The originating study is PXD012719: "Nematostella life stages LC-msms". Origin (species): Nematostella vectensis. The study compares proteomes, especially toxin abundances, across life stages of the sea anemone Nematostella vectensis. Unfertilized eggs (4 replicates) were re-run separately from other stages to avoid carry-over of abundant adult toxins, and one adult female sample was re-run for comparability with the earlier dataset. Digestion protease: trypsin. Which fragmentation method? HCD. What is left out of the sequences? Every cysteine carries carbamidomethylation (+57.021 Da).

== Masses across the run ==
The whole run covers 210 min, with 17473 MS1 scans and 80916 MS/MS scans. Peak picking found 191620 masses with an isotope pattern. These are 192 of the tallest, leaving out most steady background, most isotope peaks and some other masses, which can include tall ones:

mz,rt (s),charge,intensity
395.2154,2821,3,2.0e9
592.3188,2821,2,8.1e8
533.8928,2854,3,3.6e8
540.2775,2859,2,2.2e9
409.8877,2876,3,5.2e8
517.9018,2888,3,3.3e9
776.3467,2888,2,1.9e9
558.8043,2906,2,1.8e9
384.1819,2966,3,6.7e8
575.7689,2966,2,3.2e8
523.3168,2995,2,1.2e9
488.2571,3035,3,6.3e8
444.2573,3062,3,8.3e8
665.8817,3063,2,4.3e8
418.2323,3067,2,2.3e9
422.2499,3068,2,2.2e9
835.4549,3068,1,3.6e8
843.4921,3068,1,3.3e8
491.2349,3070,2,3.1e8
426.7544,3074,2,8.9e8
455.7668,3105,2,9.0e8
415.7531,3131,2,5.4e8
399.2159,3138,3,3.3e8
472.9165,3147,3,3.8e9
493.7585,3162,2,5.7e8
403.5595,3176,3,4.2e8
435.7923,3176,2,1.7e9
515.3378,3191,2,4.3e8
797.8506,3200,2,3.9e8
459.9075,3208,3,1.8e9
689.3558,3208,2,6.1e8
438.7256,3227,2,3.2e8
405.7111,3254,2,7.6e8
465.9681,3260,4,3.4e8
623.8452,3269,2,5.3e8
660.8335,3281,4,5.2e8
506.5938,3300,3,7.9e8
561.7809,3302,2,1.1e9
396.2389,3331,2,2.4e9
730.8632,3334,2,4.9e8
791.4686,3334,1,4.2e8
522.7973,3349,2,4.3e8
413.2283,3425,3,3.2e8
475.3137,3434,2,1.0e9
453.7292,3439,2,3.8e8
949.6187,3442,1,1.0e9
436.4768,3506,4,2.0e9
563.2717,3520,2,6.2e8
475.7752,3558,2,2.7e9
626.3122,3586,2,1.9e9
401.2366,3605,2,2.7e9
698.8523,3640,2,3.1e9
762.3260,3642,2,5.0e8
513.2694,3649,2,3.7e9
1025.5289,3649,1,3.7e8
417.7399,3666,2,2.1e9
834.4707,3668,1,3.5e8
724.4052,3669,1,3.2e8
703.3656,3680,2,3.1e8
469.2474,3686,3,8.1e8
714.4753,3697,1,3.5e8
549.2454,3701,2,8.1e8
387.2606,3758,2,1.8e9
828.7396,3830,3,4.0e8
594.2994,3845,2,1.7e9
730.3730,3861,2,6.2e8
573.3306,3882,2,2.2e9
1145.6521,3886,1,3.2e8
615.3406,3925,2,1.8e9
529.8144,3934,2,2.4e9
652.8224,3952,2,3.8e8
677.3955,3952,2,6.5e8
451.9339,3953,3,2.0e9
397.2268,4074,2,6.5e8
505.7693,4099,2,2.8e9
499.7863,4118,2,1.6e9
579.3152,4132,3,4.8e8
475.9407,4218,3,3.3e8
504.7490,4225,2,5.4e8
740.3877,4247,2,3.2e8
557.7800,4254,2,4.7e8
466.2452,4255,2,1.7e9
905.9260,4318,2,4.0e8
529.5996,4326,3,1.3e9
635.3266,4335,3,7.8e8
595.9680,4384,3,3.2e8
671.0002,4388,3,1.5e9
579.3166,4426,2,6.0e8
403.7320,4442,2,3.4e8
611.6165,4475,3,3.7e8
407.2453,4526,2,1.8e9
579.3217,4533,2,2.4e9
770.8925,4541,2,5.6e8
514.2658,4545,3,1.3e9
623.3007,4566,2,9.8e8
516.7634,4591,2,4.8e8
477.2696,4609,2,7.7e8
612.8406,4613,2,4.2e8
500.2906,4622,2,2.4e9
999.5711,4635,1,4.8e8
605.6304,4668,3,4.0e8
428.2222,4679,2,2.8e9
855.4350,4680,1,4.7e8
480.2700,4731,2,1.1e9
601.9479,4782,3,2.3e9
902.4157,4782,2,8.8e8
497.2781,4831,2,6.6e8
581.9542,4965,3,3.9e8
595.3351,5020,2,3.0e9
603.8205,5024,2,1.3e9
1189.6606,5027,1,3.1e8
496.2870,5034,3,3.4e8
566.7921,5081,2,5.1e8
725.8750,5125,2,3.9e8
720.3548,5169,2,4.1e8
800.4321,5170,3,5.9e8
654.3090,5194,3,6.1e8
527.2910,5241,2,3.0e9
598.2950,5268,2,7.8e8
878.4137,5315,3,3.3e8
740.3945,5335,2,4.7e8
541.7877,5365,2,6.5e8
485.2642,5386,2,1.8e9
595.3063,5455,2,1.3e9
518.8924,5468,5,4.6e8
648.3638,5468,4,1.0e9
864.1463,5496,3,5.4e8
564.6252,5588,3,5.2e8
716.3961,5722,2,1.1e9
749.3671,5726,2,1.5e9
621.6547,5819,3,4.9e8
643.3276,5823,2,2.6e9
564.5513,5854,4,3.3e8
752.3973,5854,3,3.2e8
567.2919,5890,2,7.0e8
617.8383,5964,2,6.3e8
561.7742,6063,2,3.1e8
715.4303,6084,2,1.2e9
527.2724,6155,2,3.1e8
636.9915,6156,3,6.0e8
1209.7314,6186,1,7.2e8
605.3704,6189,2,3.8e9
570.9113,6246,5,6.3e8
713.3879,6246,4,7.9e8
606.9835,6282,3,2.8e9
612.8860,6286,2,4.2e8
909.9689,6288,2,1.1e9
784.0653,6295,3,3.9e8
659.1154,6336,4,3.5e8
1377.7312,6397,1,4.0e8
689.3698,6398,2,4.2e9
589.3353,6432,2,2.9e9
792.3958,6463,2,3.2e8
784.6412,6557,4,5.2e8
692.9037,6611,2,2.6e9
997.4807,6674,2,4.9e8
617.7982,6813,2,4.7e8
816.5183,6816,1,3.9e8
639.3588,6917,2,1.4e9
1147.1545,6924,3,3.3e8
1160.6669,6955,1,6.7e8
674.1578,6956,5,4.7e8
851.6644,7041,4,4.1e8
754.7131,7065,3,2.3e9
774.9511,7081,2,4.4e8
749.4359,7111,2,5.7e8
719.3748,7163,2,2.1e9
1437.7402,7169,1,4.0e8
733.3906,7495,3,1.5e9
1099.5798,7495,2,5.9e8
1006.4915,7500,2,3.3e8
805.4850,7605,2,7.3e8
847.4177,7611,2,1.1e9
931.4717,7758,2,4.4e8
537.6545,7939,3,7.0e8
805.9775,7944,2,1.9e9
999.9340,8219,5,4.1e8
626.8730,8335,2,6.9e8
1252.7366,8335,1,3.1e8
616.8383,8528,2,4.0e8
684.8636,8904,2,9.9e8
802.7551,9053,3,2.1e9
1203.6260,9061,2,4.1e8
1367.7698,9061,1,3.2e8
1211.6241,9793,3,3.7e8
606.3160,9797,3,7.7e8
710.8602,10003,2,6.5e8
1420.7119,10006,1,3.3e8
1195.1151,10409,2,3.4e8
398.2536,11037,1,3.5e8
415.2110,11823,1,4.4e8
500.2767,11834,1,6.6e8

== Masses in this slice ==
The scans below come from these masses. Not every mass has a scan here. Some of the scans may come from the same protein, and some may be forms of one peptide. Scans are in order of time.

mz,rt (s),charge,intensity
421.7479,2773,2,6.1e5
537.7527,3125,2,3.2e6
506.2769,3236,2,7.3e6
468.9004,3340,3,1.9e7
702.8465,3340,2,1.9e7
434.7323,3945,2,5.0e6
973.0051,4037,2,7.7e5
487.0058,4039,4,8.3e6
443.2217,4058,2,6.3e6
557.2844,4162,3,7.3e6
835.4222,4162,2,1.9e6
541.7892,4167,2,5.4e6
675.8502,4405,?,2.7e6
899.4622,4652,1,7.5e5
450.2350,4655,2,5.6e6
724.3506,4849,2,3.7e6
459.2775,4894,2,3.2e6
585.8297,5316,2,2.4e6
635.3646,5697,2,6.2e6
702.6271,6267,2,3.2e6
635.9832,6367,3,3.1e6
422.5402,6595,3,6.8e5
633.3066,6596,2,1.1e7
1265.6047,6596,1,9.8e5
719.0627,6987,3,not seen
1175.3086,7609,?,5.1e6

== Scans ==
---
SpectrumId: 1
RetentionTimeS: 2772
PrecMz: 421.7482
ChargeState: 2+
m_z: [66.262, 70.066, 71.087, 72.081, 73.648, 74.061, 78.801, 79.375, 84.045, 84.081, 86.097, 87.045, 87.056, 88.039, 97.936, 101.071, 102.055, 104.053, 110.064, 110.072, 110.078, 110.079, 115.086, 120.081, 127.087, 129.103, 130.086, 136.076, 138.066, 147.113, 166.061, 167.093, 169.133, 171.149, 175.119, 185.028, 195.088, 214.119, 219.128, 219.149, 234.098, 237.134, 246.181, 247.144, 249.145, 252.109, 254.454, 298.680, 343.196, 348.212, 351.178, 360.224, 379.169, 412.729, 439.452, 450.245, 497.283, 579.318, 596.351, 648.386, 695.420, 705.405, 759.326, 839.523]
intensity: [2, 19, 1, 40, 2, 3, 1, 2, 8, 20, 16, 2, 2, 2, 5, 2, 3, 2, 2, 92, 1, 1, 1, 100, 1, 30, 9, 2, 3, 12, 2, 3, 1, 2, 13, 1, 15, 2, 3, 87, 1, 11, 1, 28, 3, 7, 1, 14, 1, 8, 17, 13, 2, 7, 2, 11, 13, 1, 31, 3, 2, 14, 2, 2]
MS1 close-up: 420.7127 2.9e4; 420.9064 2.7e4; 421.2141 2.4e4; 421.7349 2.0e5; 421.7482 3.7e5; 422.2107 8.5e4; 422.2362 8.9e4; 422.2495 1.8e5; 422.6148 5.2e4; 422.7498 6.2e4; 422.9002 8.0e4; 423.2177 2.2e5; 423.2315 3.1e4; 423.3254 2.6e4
Proposed peptide: FVVHNVK
Est. probability: 99%
Identified fragments:
ion	m/z
immonium V	72.081
immonium K-NH3	84.081
immonium N	87.056
immonium H	110.072
immonium F	120.081
y1-H2O	129.103
y1-NH3	130.086
y1	147.113
int. NV	214.119
a2	219.149
int. VH	237.134
y2	246.181
b2	247.144
y4^2+	249.145
int. HN	252.109
y5^2+	298.680
y3-NH3	343.196
y6^2+	348.212
int. VHN	351.178
y3	360.224
int. VVHN	450.245
y4	497.283
y5	596.351
y6	695.420

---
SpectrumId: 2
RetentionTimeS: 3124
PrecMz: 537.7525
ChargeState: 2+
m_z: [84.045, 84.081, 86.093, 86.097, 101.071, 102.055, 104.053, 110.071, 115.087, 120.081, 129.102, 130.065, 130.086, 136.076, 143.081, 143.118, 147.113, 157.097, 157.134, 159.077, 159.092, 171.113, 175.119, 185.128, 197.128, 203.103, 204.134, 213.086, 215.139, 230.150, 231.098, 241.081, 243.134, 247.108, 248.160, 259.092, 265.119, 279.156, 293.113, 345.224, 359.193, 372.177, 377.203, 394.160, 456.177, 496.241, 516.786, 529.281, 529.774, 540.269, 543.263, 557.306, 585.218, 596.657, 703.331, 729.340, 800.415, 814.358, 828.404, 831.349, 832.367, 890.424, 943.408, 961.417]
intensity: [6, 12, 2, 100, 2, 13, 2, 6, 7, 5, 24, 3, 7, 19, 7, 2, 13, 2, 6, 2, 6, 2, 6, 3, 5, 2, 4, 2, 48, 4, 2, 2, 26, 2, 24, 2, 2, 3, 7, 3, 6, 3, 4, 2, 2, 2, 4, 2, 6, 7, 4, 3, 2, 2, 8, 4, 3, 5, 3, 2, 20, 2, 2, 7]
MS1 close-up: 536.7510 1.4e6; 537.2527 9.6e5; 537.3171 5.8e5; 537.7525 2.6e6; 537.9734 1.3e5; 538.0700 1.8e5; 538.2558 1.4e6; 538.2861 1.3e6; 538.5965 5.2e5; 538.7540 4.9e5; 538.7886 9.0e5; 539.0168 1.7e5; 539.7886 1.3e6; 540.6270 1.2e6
Proposed peptide: LEEYYETK
Est. probability: 99%
Identified fragments:
ion	m/z
immonium E-H2O	84.045
immonium K-NH3	84.081
immonium L/I	86.097
immonium E	102.055
y1-H2O	129.102
y1-NH3	130.086
immonium Y	136.076
y1	147.113
int. ET-CO	203.103
int. ET-H2O	213.086
a2	215.139
y2-H2O	230.150
int. ET	231.098
int. EE-H2O	241.081
b2	243.134
y2	248.160
int. EE	259.092
int. EY-CO	265.119
int. EY	293.113
y3-H2O	359.193
b3	372.177
y3	377.203
int. YET	394.160
int. EYY	456.177
y4	540.269
int. EEYY	585.218
y5	703.331
y6-H2O	814.358
y6	832.367
y7-H2O	943.408
y7	961.417

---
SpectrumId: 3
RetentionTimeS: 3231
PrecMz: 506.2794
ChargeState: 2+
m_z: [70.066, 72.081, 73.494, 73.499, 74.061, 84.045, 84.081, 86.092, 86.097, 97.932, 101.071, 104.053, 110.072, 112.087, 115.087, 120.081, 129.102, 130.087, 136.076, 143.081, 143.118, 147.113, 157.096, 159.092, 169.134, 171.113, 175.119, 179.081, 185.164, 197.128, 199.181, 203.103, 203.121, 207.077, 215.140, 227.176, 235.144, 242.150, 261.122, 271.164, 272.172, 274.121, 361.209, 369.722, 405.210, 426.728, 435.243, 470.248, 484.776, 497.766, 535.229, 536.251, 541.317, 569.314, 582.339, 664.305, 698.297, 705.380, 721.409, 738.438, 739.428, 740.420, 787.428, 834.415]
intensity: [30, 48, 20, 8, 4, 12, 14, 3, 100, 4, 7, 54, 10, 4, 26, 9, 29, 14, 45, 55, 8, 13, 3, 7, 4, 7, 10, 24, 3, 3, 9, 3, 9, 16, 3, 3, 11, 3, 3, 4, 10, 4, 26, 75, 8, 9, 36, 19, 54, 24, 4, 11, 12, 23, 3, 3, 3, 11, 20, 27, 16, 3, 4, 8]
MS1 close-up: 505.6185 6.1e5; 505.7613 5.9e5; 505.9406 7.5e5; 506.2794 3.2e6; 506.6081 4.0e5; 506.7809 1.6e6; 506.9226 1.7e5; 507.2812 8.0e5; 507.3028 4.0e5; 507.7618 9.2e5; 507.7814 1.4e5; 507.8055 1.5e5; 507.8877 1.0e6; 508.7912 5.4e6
Proposed peptide: [+43.0058]-VMPVNRPR
Est. probability: 90%
Identified fragments:
ion	m/z
immonium P	70.066
immonium V	72.081
immonium M	104.053
immonium R-NH3	112.087
a1	115.087
b1	143.081
int. PV-CO	169.134
y1	175.119
int. PV	197.128
y2	272.172
b2	274.121
y6-NH3^2+	361.209
y6^2+	369.722
y7-NH3^2+	426.728
y7^2+	435.243
b4	470.248
precursor-NH3^2+	497.766
y6-NH3	721.409
y6	738.438

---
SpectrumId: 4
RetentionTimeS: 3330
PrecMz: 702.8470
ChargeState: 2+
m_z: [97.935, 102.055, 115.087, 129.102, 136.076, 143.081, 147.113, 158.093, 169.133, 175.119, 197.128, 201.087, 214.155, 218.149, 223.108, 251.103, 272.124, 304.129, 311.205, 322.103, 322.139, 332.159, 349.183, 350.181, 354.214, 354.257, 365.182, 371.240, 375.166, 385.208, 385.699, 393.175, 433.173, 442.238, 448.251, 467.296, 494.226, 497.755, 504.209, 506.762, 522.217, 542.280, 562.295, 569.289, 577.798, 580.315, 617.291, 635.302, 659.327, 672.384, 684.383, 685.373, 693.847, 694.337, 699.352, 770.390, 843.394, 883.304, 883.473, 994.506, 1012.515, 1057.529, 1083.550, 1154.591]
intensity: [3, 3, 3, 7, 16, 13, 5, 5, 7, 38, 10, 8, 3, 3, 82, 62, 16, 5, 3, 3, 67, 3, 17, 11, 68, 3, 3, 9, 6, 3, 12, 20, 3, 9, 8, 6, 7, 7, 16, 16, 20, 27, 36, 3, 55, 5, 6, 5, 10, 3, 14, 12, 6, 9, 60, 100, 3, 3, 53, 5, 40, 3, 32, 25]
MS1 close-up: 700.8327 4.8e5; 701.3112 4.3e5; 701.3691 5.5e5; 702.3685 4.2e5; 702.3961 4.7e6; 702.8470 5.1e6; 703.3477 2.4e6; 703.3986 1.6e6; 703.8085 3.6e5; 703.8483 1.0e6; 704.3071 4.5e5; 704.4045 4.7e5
Proposed peptide: SYAAEIAHNVSSR
Est. probability: 99%
Identified fragments:
ion	m/z
immonium E	102.055
int. AA-CO	115.087
immonium Y	136.076
int. AA	143.081
y1-NH3	158.093
y1	175.119
int. AE	201.087
a2	223.108
b2	251.103
int. AAE	272.124
b3-H2O	304.129
b3	322.139
y3-NH3	332.159
y3	349.183
y6^2+	350.181
a4	365.182
b4-H2O	375.166
int. AAEI	385.208
y7^2+	385.699
b4	393.175
y8^2+	442.238
y4	448.251
a5	494.226
y9-H2O^2+	497.755
b5-H2O	504.209
y9^2+	506.762
b5	522.217
y10^2+	542.280
y5	562.295
y11-NH3^2+	569.289
y11^2+	577.798
b6-H2O	617.291
b6	635.302
y12^2+	659.327
precursor-H2O^2+	693.847
precursor-NH3^2+	694.337
y6	699.352
y7	770.390
b8	843.394
y8	883.473
y9-H2O	994.506
y9	1012.515
y10	1083.550
y11	1154.591

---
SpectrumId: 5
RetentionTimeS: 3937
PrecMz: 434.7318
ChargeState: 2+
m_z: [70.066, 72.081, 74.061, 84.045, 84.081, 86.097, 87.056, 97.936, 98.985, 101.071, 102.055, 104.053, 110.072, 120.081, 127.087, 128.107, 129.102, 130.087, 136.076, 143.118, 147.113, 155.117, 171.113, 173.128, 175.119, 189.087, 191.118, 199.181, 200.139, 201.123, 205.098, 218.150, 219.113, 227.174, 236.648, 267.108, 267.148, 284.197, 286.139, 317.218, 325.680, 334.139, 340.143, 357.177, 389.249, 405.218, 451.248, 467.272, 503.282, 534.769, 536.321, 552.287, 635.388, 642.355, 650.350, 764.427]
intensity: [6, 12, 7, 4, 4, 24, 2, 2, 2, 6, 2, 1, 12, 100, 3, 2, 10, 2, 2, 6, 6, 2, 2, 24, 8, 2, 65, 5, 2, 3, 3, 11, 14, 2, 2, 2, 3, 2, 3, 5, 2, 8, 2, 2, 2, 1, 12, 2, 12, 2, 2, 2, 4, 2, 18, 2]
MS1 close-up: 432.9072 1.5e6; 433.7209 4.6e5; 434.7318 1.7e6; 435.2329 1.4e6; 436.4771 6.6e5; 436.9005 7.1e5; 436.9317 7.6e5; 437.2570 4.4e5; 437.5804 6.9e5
Proposed peptide: AFFGEVAK
Est. probability: 99%
Identified fragments:
ion	m/z
immonium V	72.081
immonium E-H2O	84.045
immonium K-NH3	84.081
immonium E	102.055
immonium F	120.081
y1-H2O	129.102
y1-NH3	130.087
int. VA-CO	143.118
y1	147.113
int. VA	171.113
a2	191.118
y2-H2O	200.139
y2-NH3	201.123
int. FG	205.098
y2	218.150
b2	219.113
int. GEV	286.139
y3	317.218
y6^2+	325.680
int. FGE	334.139
int. GEVA	357.177
y5	503.282
y6	650.350
Probably mixed in: TVAMHEVFLTR (3+, m/z 435.23): y1 175.119, y3 389.249, y4 536.321, y5 635.388, y6 764.427

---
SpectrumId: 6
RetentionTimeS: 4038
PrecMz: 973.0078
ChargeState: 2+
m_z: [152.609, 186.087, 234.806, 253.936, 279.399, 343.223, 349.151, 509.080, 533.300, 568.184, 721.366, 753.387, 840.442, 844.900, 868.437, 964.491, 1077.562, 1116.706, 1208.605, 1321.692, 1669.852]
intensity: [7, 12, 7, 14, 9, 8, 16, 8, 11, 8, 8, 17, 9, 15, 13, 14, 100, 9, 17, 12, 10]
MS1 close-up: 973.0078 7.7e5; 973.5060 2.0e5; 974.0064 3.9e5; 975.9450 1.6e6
Proposed peptide: FKGQYLMPNIGYGSNKK
Est. probability: 90%
Identified fragments:
ion	m/z
int. GQ	186.087
int. GQY	349.151
y5	533.300
y7	753.387
a7	840.442
b7	868.437
precursor-NH3^2+	964.491
y10	1077.562
y11	1208.605
y12	1321.692

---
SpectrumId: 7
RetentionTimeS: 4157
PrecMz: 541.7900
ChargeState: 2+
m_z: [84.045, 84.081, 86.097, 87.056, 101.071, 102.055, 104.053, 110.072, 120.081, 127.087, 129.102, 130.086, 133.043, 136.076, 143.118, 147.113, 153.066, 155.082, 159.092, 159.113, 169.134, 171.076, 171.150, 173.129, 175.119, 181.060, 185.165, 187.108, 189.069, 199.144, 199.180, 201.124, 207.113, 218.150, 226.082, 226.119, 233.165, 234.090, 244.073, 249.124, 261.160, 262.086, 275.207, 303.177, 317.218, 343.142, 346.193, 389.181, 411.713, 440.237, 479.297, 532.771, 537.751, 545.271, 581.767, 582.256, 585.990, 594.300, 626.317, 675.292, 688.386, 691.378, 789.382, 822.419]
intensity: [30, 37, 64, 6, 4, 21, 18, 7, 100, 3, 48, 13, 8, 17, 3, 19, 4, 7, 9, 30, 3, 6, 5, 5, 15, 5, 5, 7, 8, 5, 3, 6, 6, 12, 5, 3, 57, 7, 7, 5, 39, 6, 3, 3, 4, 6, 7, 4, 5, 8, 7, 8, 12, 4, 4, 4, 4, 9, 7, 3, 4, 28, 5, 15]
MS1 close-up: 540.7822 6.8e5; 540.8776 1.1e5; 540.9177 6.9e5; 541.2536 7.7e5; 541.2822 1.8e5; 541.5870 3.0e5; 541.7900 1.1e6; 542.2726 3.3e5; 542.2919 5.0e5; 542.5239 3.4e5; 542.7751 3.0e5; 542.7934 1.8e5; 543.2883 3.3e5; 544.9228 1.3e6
Proposed peptide: FLMPDGFKK
Est. probability: 95%
Identified fragments:
ion	m/z
immonium K-NH3	84.081
immonium L/I	86.097
immonium M	104.053
immonium F	120.081
y1-H2O	129.102
y1-NH3	130.086
y1	147.113
a2	233.165
b2	261.160
y2	275.207
y6^2+	346.193
y7^2+	411.713
y4	479.297
int. PDGFK	545.271
y6	691.378
y7	822.419

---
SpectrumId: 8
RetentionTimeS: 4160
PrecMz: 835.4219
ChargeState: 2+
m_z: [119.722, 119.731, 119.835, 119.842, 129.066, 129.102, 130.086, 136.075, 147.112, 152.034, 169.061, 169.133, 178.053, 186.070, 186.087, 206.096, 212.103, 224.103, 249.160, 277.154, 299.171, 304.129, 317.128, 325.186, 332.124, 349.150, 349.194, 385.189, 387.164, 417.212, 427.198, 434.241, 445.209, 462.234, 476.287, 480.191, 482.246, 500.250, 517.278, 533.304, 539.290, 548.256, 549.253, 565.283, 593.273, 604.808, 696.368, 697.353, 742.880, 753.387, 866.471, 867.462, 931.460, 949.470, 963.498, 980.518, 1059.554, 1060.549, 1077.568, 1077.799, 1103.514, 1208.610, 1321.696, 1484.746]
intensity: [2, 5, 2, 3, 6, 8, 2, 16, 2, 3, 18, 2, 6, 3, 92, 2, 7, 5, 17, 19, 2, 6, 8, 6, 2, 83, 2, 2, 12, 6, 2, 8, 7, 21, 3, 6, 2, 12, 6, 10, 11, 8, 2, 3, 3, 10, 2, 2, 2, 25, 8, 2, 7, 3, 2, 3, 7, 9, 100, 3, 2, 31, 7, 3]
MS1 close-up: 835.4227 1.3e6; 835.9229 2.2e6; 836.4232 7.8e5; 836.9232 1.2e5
Against scan 6, this peptide measures about 275.17 Da lighter. Shared peaks include scan 6's y5, y7, y10, y11 and y12. Moved by the same mass: that scan's b7 to 593.273 (b5 here).
Proposed peptide: GQYLMPNIGYGSNKK
Est. probability: 99%
Identified fragments:
ion	m/z
y1-H2O	129.102
y1-NH3	130.086
immonium Y	136.075
y1	147.112
b2-NH3	169.061
b2	186.087
int. PN	212.103
int. YL-CO	249.160
int. YL	277.154
int. PNI	325.186
b3-NH3	332.124
b3	349.150
a4	434.241
b4-NH3	445.209
b4	462.234
y4	476.287
y9-NH3^2+	482.246
y5	533.304
y10^2+	539.290
a5	565.283
b5	593.273
y11^2+	604.808
y6	696.368
y13^2+	742.880
y7	753.387
y8	866.471
y9-NH3	963.498
y9	980.518
y10-H2O	1059.554
y10-NH3	1060.549
y10	1077.568
y11	1208.610
y12	1321.696
y13	1484.746

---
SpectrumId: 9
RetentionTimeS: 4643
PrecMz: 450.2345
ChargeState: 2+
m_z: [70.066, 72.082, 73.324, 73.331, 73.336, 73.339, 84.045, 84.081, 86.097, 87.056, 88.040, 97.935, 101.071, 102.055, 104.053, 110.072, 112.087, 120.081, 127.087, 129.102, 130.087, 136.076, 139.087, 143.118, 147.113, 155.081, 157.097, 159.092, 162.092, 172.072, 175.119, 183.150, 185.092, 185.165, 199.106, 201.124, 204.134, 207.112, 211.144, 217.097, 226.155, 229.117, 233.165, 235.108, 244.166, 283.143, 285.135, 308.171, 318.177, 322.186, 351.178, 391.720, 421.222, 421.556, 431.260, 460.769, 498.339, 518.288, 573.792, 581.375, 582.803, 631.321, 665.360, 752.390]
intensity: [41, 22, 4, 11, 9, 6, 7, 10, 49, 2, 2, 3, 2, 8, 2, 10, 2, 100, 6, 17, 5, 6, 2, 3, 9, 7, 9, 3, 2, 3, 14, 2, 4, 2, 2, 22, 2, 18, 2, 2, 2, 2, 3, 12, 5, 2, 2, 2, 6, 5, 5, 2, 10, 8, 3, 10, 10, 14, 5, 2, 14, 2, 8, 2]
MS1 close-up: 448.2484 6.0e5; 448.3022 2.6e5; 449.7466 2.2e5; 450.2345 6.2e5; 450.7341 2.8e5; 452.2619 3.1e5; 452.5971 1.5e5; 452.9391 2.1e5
Proposed peptide: FSFSINGK
Est. probability: 99%
Identified fragments:
ion	m/z
immonium K-NH3	84.081
immonium L/I	86.097
immonium N	87.056
immonium F	120.081
y1-H2O	129.102
y1-NH3	130.087
y1	147.113
int. NG	172.072
int. SI	201.124
y2	204.134
a2	207.112
b2-H2O	217.097
b2	235.108
y3	318.177
y4	431.260
y5	518.288
y6	665.360
y7	752.390

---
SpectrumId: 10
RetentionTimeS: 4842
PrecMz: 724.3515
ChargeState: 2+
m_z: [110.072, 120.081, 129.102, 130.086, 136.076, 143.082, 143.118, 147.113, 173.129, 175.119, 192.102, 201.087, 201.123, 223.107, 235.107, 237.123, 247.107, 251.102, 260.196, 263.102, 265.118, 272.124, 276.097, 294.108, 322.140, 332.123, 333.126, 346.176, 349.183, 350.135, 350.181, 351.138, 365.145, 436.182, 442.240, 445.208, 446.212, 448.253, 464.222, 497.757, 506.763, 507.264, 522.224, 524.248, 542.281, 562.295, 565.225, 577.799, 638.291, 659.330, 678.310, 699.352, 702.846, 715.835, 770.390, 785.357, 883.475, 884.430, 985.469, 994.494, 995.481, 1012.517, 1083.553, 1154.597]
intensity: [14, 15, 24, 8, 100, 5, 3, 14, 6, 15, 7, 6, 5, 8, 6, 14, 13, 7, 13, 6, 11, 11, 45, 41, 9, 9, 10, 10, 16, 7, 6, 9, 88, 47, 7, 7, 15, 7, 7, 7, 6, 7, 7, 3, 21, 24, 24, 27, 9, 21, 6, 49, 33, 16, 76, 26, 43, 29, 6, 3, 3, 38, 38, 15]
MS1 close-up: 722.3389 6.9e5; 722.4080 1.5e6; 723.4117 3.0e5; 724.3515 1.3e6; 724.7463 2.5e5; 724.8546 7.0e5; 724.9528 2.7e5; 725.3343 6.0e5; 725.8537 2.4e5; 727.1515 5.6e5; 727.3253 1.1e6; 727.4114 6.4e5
Compared with scan 4, this peptide measures about 43.01 Da heavier. Shared peaks include scan 4's y8^2+, y9, y9^2+, y10, y10^2+, y11, y11^2+ and y12^2+. Shifted by that mass: scan 4's b2 to 294.108, b3 to 365.145, b4 to 436.182, b5 to 565.225, b6 to 678.310.
Proposed peptide: [+43.0058]-SYAAEIAHNVSSR
Est. probability: 90%
Identified fragments:
ion	m/z
immonium H	110.072
immonium Y	136.076
int. AA	143.082
y1	175.119
int. AE	201.087
int. YA	235.107
int. AAE	272.124
b2-H2O	276.097
b2	294.108
y3	349.183
y6^2+	350.181
b3	365.145
b4	436.182
y8^2+	442.240
y4	448.253
y9-H2O^2+	497.757
y9^2+	506.763
y9^2+ M+1	507.264
y10^2+	542.281
y5	562.295
b5	565.225
y11^2+	577.799
y12^2+	659.330
b6	678.310
y6	699.352
precursor-NH3^2+	715.835
y7	770.390
y8	883.475
y9-NH3	995.481
y9	1012.517
y10	1083.553
y11	1154.597

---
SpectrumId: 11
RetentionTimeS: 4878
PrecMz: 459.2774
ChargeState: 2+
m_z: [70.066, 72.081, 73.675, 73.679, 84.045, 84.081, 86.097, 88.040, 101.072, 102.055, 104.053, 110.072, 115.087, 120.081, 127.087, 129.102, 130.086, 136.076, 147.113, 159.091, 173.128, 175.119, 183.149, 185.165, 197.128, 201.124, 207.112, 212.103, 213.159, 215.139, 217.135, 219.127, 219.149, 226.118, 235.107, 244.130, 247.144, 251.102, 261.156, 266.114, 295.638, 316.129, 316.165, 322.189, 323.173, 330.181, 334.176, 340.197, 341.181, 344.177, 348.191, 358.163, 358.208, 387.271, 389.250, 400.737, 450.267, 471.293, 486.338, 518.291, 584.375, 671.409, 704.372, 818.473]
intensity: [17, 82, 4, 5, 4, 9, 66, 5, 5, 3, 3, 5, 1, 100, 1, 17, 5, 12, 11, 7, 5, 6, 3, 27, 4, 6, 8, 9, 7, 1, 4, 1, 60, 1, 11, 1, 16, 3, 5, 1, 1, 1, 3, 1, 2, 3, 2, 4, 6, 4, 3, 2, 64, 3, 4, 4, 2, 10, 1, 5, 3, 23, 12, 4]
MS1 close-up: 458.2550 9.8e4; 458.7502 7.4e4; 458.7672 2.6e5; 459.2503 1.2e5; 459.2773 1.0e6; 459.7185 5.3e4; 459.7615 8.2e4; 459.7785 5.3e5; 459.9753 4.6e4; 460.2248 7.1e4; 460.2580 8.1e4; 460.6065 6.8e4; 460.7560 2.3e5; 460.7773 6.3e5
Proposed peptide: VFSLLPNK
Est. probability: 99%
Identified fragments:
ion	m/z
immonium P	70.066
immonium V	72.081
immonium K-NH3	84.081
immonium L/I	86.097
immonium F	120.081
y1-H2O	129.102
y1-NH3	130.086
y1	147.113
int. SL-CO	173.128
int. SL	201.124
int. FS-CO	207.112
int. PN	212.103
a2	219.149
int. FS	235.107
y2-NH3	244.130
b2	247.144
y2	261.156
b3-H2O	316.165
int. FSL-H2O	330.181
b3	334.176
y3-H2O	340.197
y3-NH3	341.181
int. FSL	348.191
y3	358.208
y7-H2O^2+	400.737
precursor-H2O^2+	450.267
y4	471.293
y5	584.375
y6	671.409
y7	818.473

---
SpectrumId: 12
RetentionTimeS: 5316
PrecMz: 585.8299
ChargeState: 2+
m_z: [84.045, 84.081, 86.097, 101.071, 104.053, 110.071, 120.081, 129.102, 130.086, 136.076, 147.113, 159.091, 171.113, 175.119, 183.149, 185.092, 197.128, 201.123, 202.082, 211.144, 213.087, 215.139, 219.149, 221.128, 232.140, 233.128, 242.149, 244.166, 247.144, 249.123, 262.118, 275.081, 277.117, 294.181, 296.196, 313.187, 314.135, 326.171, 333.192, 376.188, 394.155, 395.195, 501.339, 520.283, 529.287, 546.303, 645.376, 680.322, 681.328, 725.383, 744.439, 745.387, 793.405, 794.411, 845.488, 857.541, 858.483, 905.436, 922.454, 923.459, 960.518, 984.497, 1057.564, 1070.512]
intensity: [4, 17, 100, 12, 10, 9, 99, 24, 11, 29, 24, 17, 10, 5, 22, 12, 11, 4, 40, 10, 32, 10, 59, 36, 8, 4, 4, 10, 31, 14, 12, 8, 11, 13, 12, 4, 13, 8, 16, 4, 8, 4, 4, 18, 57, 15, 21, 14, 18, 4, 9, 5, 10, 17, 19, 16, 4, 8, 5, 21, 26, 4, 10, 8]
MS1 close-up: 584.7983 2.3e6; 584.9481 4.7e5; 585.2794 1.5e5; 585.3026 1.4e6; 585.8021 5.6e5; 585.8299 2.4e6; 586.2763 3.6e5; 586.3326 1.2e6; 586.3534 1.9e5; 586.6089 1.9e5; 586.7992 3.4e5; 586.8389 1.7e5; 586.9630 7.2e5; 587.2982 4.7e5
Proposed peptide: LPDTVVNVWK
Est. probability: 99%
Identified fragments:
ion	m/z
immonium K-NH3	84.081
immonium L/I	86.097
y1-H2O	129.102
y1-NH3	130.086
y1	147.113
immonium W	159.091
a2	183.149
b2	211.144
int. VVN	313.187
int. PDT	314.135
b3	326.171
y2	333.192
y9-H2O^2+	520.283
y9^2+	529.287
y4	546.303
y5	645.376
y6	744.439
y7	845.488
y8	960.518
y9	1057.564

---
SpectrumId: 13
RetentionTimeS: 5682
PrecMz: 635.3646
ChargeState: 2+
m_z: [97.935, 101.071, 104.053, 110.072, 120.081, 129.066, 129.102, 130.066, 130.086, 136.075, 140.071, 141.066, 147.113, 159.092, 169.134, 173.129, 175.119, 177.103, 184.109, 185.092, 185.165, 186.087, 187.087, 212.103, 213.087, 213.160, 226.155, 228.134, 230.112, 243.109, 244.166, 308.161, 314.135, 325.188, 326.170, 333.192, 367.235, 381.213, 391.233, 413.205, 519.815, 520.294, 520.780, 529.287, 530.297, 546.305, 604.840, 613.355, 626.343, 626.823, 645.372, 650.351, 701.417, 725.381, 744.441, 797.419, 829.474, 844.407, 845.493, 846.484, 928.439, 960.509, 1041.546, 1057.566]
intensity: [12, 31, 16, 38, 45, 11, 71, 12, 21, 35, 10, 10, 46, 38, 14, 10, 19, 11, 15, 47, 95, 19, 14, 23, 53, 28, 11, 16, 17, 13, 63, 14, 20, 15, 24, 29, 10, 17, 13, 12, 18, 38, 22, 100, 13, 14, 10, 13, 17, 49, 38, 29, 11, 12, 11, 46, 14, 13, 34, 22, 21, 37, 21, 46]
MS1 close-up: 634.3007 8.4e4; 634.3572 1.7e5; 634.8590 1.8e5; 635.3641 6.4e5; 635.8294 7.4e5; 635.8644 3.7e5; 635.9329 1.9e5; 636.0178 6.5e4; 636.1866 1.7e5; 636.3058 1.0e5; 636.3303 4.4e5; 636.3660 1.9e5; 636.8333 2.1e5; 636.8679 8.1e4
Relative to scan 12, the neutral mass is about 99.07 Da heavier. Shared peaks include scan 12's y2, y4, y5, y6, y7, y8, y9 and y9^2+.
Proposed peptide: VLPDTVVNVWK
Est. probability: 99%
Identified fragments:
ion	m/z
y1-H2O	129.102
y1-NH3	130.086
y1	147.113
immonium W	159.092
a2	185.165
b2	213.160
int. PDT	314.135
int. LPD	326.170
y2	333.192
int. PDTV	413.205
y9^2+	529.287
y4	546.305
y5	645.372
y6	744.441
y7	845.493
y8	960.509
y9	1057.566

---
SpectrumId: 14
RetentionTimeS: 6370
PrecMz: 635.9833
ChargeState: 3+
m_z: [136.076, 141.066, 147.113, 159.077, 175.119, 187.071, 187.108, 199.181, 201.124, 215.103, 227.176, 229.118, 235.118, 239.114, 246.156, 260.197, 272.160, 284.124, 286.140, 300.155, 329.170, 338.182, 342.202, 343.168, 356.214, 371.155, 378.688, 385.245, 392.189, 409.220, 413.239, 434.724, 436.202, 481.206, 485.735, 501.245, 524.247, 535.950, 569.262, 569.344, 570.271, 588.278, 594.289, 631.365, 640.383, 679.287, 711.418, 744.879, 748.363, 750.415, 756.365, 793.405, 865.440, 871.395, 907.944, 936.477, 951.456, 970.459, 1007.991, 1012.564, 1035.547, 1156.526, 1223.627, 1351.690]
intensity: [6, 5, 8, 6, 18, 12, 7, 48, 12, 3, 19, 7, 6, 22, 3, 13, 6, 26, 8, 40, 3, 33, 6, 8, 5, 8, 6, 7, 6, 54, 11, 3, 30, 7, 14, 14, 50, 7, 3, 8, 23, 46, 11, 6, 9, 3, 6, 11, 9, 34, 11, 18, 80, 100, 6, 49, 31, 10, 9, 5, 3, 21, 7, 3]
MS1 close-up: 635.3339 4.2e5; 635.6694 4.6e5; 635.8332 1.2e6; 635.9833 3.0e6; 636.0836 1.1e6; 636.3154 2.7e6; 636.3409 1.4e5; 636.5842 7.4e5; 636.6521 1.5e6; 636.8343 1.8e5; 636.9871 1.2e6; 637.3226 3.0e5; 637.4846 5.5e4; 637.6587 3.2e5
Proposed peptide: THVYSPADVADIIDYAR
Est. probability: 99%
Identified fragments:
ion	m/z
immonium Y	136.076
int. AD-CO	159.077
y1	175.119
int. AD	187.071
int. DV-CO	187.108
int. II-CO	199.181
int. DI-CO	201.124
int. DV	215.103
int. II	227.176
int. DI	229.118
b2	239.114
y2	246.156
int. PAD	284.124
int. ADV	286.140
int. ADI	300.155
b3	338.182
int. DII	342.202
b6^2+	343.168
int. SPAD	371.155
b7^2+	378.688
y3-NH3	392.189
y3	409.220
int. ADII	413.239
b8^2+	436.202
b9^2+	485.735
b4	501.245
y4	524.247
b5-H2O	570.271
b5	588.278
y6	750.415
b7	756.365
y7	865.440
b8	871.395
y8	936.477
b9	970.459
y9	1035.547
b11	1156.526

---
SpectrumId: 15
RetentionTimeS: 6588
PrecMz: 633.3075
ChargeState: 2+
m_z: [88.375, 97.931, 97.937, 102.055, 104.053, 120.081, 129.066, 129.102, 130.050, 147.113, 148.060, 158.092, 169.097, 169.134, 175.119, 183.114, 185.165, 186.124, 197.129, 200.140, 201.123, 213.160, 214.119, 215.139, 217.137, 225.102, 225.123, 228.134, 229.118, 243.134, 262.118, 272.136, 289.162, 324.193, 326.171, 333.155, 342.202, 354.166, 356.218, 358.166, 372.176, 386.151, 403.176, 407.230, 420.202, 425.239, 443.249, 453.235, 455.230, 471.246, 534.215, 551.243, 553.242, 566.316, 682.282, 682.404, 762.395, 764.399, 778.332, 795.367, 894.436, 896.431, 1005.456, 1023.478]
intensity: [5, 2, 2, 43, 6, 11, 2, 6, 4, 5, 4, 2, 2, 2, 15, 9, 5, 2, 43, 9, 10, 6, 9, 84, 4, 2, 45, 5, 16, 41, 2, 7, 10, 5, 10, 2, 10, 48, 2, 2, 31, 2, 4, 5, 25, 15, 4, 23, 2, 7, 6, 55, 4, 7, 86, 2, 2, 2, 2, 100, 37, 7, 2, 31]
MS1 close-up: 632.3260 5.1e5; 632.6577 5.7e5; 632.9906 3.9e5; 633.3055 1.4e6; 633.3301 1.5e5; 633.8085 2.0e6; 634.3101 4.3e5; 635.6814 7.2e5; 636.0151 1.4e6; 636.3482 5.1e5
Proposed peptide: ELEVLMMMNR
Est. probability: 99%
Identified fragments:
ion	m/z
a1	102.055
immonium M	104.053
y1-NH3	158.092
y1	175.119
int. VL-CO	185.165
int. EV-CO	201.123
int. VL	213.160
a2	215.139
b2-H2O	225.123
int. EV	229.118
b2	243.134
y2-NH3	272.136
y2	289.162
int. LEV-H2O	324.193
int. LEV	342.202
b3-H2O	354.166
b3	372.176
y3-NH3	403.176
y3	420.202
a4	443.249
b4-H2O	453.235
b4	471.246
y4-NH3	534.215
y4	551.243
b5-H2O	566.316
y5	682.282
y6	795.367
y7	894.436
y8	1023.478

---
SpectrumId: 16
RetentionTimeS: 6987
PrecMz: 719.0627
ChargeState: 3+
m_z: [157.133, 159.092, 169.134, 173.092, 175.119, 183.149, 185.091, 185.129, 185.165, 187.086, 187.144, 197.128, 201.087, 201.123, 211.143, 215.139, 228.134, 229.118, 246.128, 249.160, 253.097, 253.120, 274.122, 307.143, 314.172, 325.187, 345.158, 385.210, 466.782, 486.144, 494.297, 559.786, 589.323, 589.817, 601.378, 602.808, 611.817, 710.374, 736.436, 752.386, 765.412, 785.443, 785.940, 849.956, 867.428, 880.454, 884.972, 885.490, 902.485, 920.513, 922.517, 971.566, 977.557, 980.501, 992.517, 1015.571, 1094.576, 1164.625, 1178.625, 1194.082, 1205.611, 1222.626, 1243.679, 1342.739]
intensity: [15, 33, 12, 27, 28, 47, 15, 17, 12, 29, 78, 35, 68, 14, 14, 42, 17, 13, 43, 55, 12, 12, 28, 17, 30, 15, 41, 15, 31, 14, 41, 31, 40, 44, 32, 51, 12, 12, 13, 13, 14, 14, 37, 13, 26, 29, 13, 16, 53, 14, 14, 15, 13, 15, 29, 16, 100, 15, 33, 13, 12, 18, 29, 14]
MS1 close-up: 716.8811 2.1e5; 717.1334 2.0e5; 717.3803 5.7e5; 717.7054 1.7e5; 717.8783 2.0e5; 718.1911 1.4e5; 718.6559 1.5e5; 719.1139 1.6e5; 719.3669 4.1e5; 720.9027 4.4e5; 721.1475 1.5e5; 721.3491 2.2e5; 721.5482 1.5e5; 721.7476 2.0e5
Proposed peptide: AEIAAQGGLVDLIWDGQLKR as its M+2 isotope
Est. probability: 95%
Identified fragments:
ion	m/z
immonium W	159.092
a2	173.092
y1	175.119
b2	201.087
int. GGL	228.134
b3	314.172
b4	385.210
y5	601.378
y14^2+	785.443
y14^2+ M+1	785.940
y7	902.485
y17^2+	920.513
y8	1015.571
y10	1243.679
y11	1342.739

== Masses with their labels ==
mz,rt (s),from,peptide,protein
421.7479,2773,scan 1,FVVHNVK,60S ribosomal protein L32 (A7RU93)
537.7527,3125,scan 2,LEEYYETK,Beta-hexosaminidase (A7RET7)
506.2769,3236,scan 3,[+43.0058]-VMPVNRPR,60S ribosomal protein L32 (A7RU93)
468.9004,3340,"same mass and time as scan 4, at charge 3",SYAAEIAHNVSSR,60S ribosomal protein L32 (A7RU93)
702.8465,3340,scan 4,SYAAEIAHNVSSR,60S ribosomal protein L32 (A7RU93)
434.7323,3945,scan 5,AFFGEVAK,Beta-hexosaminidase (A7RET7)
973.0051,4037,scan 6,FKGQYLMPNIGYGSNKK,60S ribosomal protein L32 (A7RU93)
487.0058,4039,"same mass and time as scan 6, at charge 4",FKGQYLMPNIGYGSNKK,60S ribosomal protein L32 (A7RU93)
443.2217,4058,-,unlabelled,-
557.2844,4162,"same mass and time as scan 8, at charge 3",GQYLMPNIGYGSNKK,60S ribosomal protein L32 (A7RU93)
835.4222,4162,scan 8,GQYLMPNIGYGSNKK,60S ribosomal protein L32 (A7RU93)
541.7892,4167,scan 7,FLMPDGFKK,60S ribosomal protein L32 (A7RU93)
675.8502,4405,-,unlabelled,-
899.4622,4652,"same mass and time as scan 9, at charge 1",FSFSINGK,Beta-hexosaminidase (A7RET7)
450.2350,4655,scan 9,FSFSINGK,Beta-hexosaminidase (A7RET7)
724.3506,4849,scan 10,[+43.0058]-SYAAEIAHNVSSR,60S ribosomal protein L32 (A7RU93)
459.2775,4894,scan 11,VFSLLPNK,Beta-hexosaminidase (A7RET7)
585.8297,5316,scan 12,LPDTVVNVWK,Beta-hexosaminidase (A7RET7)
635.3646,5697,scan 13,VLPDTVVNVWK,Beta-hexosaminidase (A7RET7)
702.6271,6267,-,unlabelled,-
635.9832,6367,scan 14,THVYSPADVADIIDYAR,Beta-hexosaminidase (A7RET7)
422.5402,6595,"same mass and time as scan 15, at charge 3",ELEVLMMMNR,60S ribosomal protein L32 (A7RU93)
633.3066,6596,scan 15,ELEVLMMMNR,60S ribosomal protein L32 (A7RU93)
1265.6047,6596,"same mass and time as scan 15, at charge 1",ELEVLMMMNR,60S ribosomal protein L32 (A7RU93)
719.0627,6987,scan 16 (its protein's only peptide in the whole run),AEIAAQGGLVDLIWDGQLKR as its M+2 isotope,Phospholipid/glycerol acyltransferase domain-containing protein (A7SGS1) (rests on one peptide)
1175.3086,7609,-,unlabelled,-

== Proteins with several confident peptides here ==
- Scans 1, 3, 4, 6, 7, 8, 10 and 15: 7 peptides of 60S ribosomal protein L32 (NEMVEDRAFT_v1g240738, A7RU93). These scans cover residues 2-9, 47-63 and 66-104 of its 133 residues.
- Scans 2, 5, 9, 11, 12, 13 and 14: 7 peptides of Beta-hexosaminidase (NEMVEDRAFT_v1g237718, A7RET7). These scans cover residues 63-78, 247-263, 319-326, 367-374 and 399-409 of its 544 residues.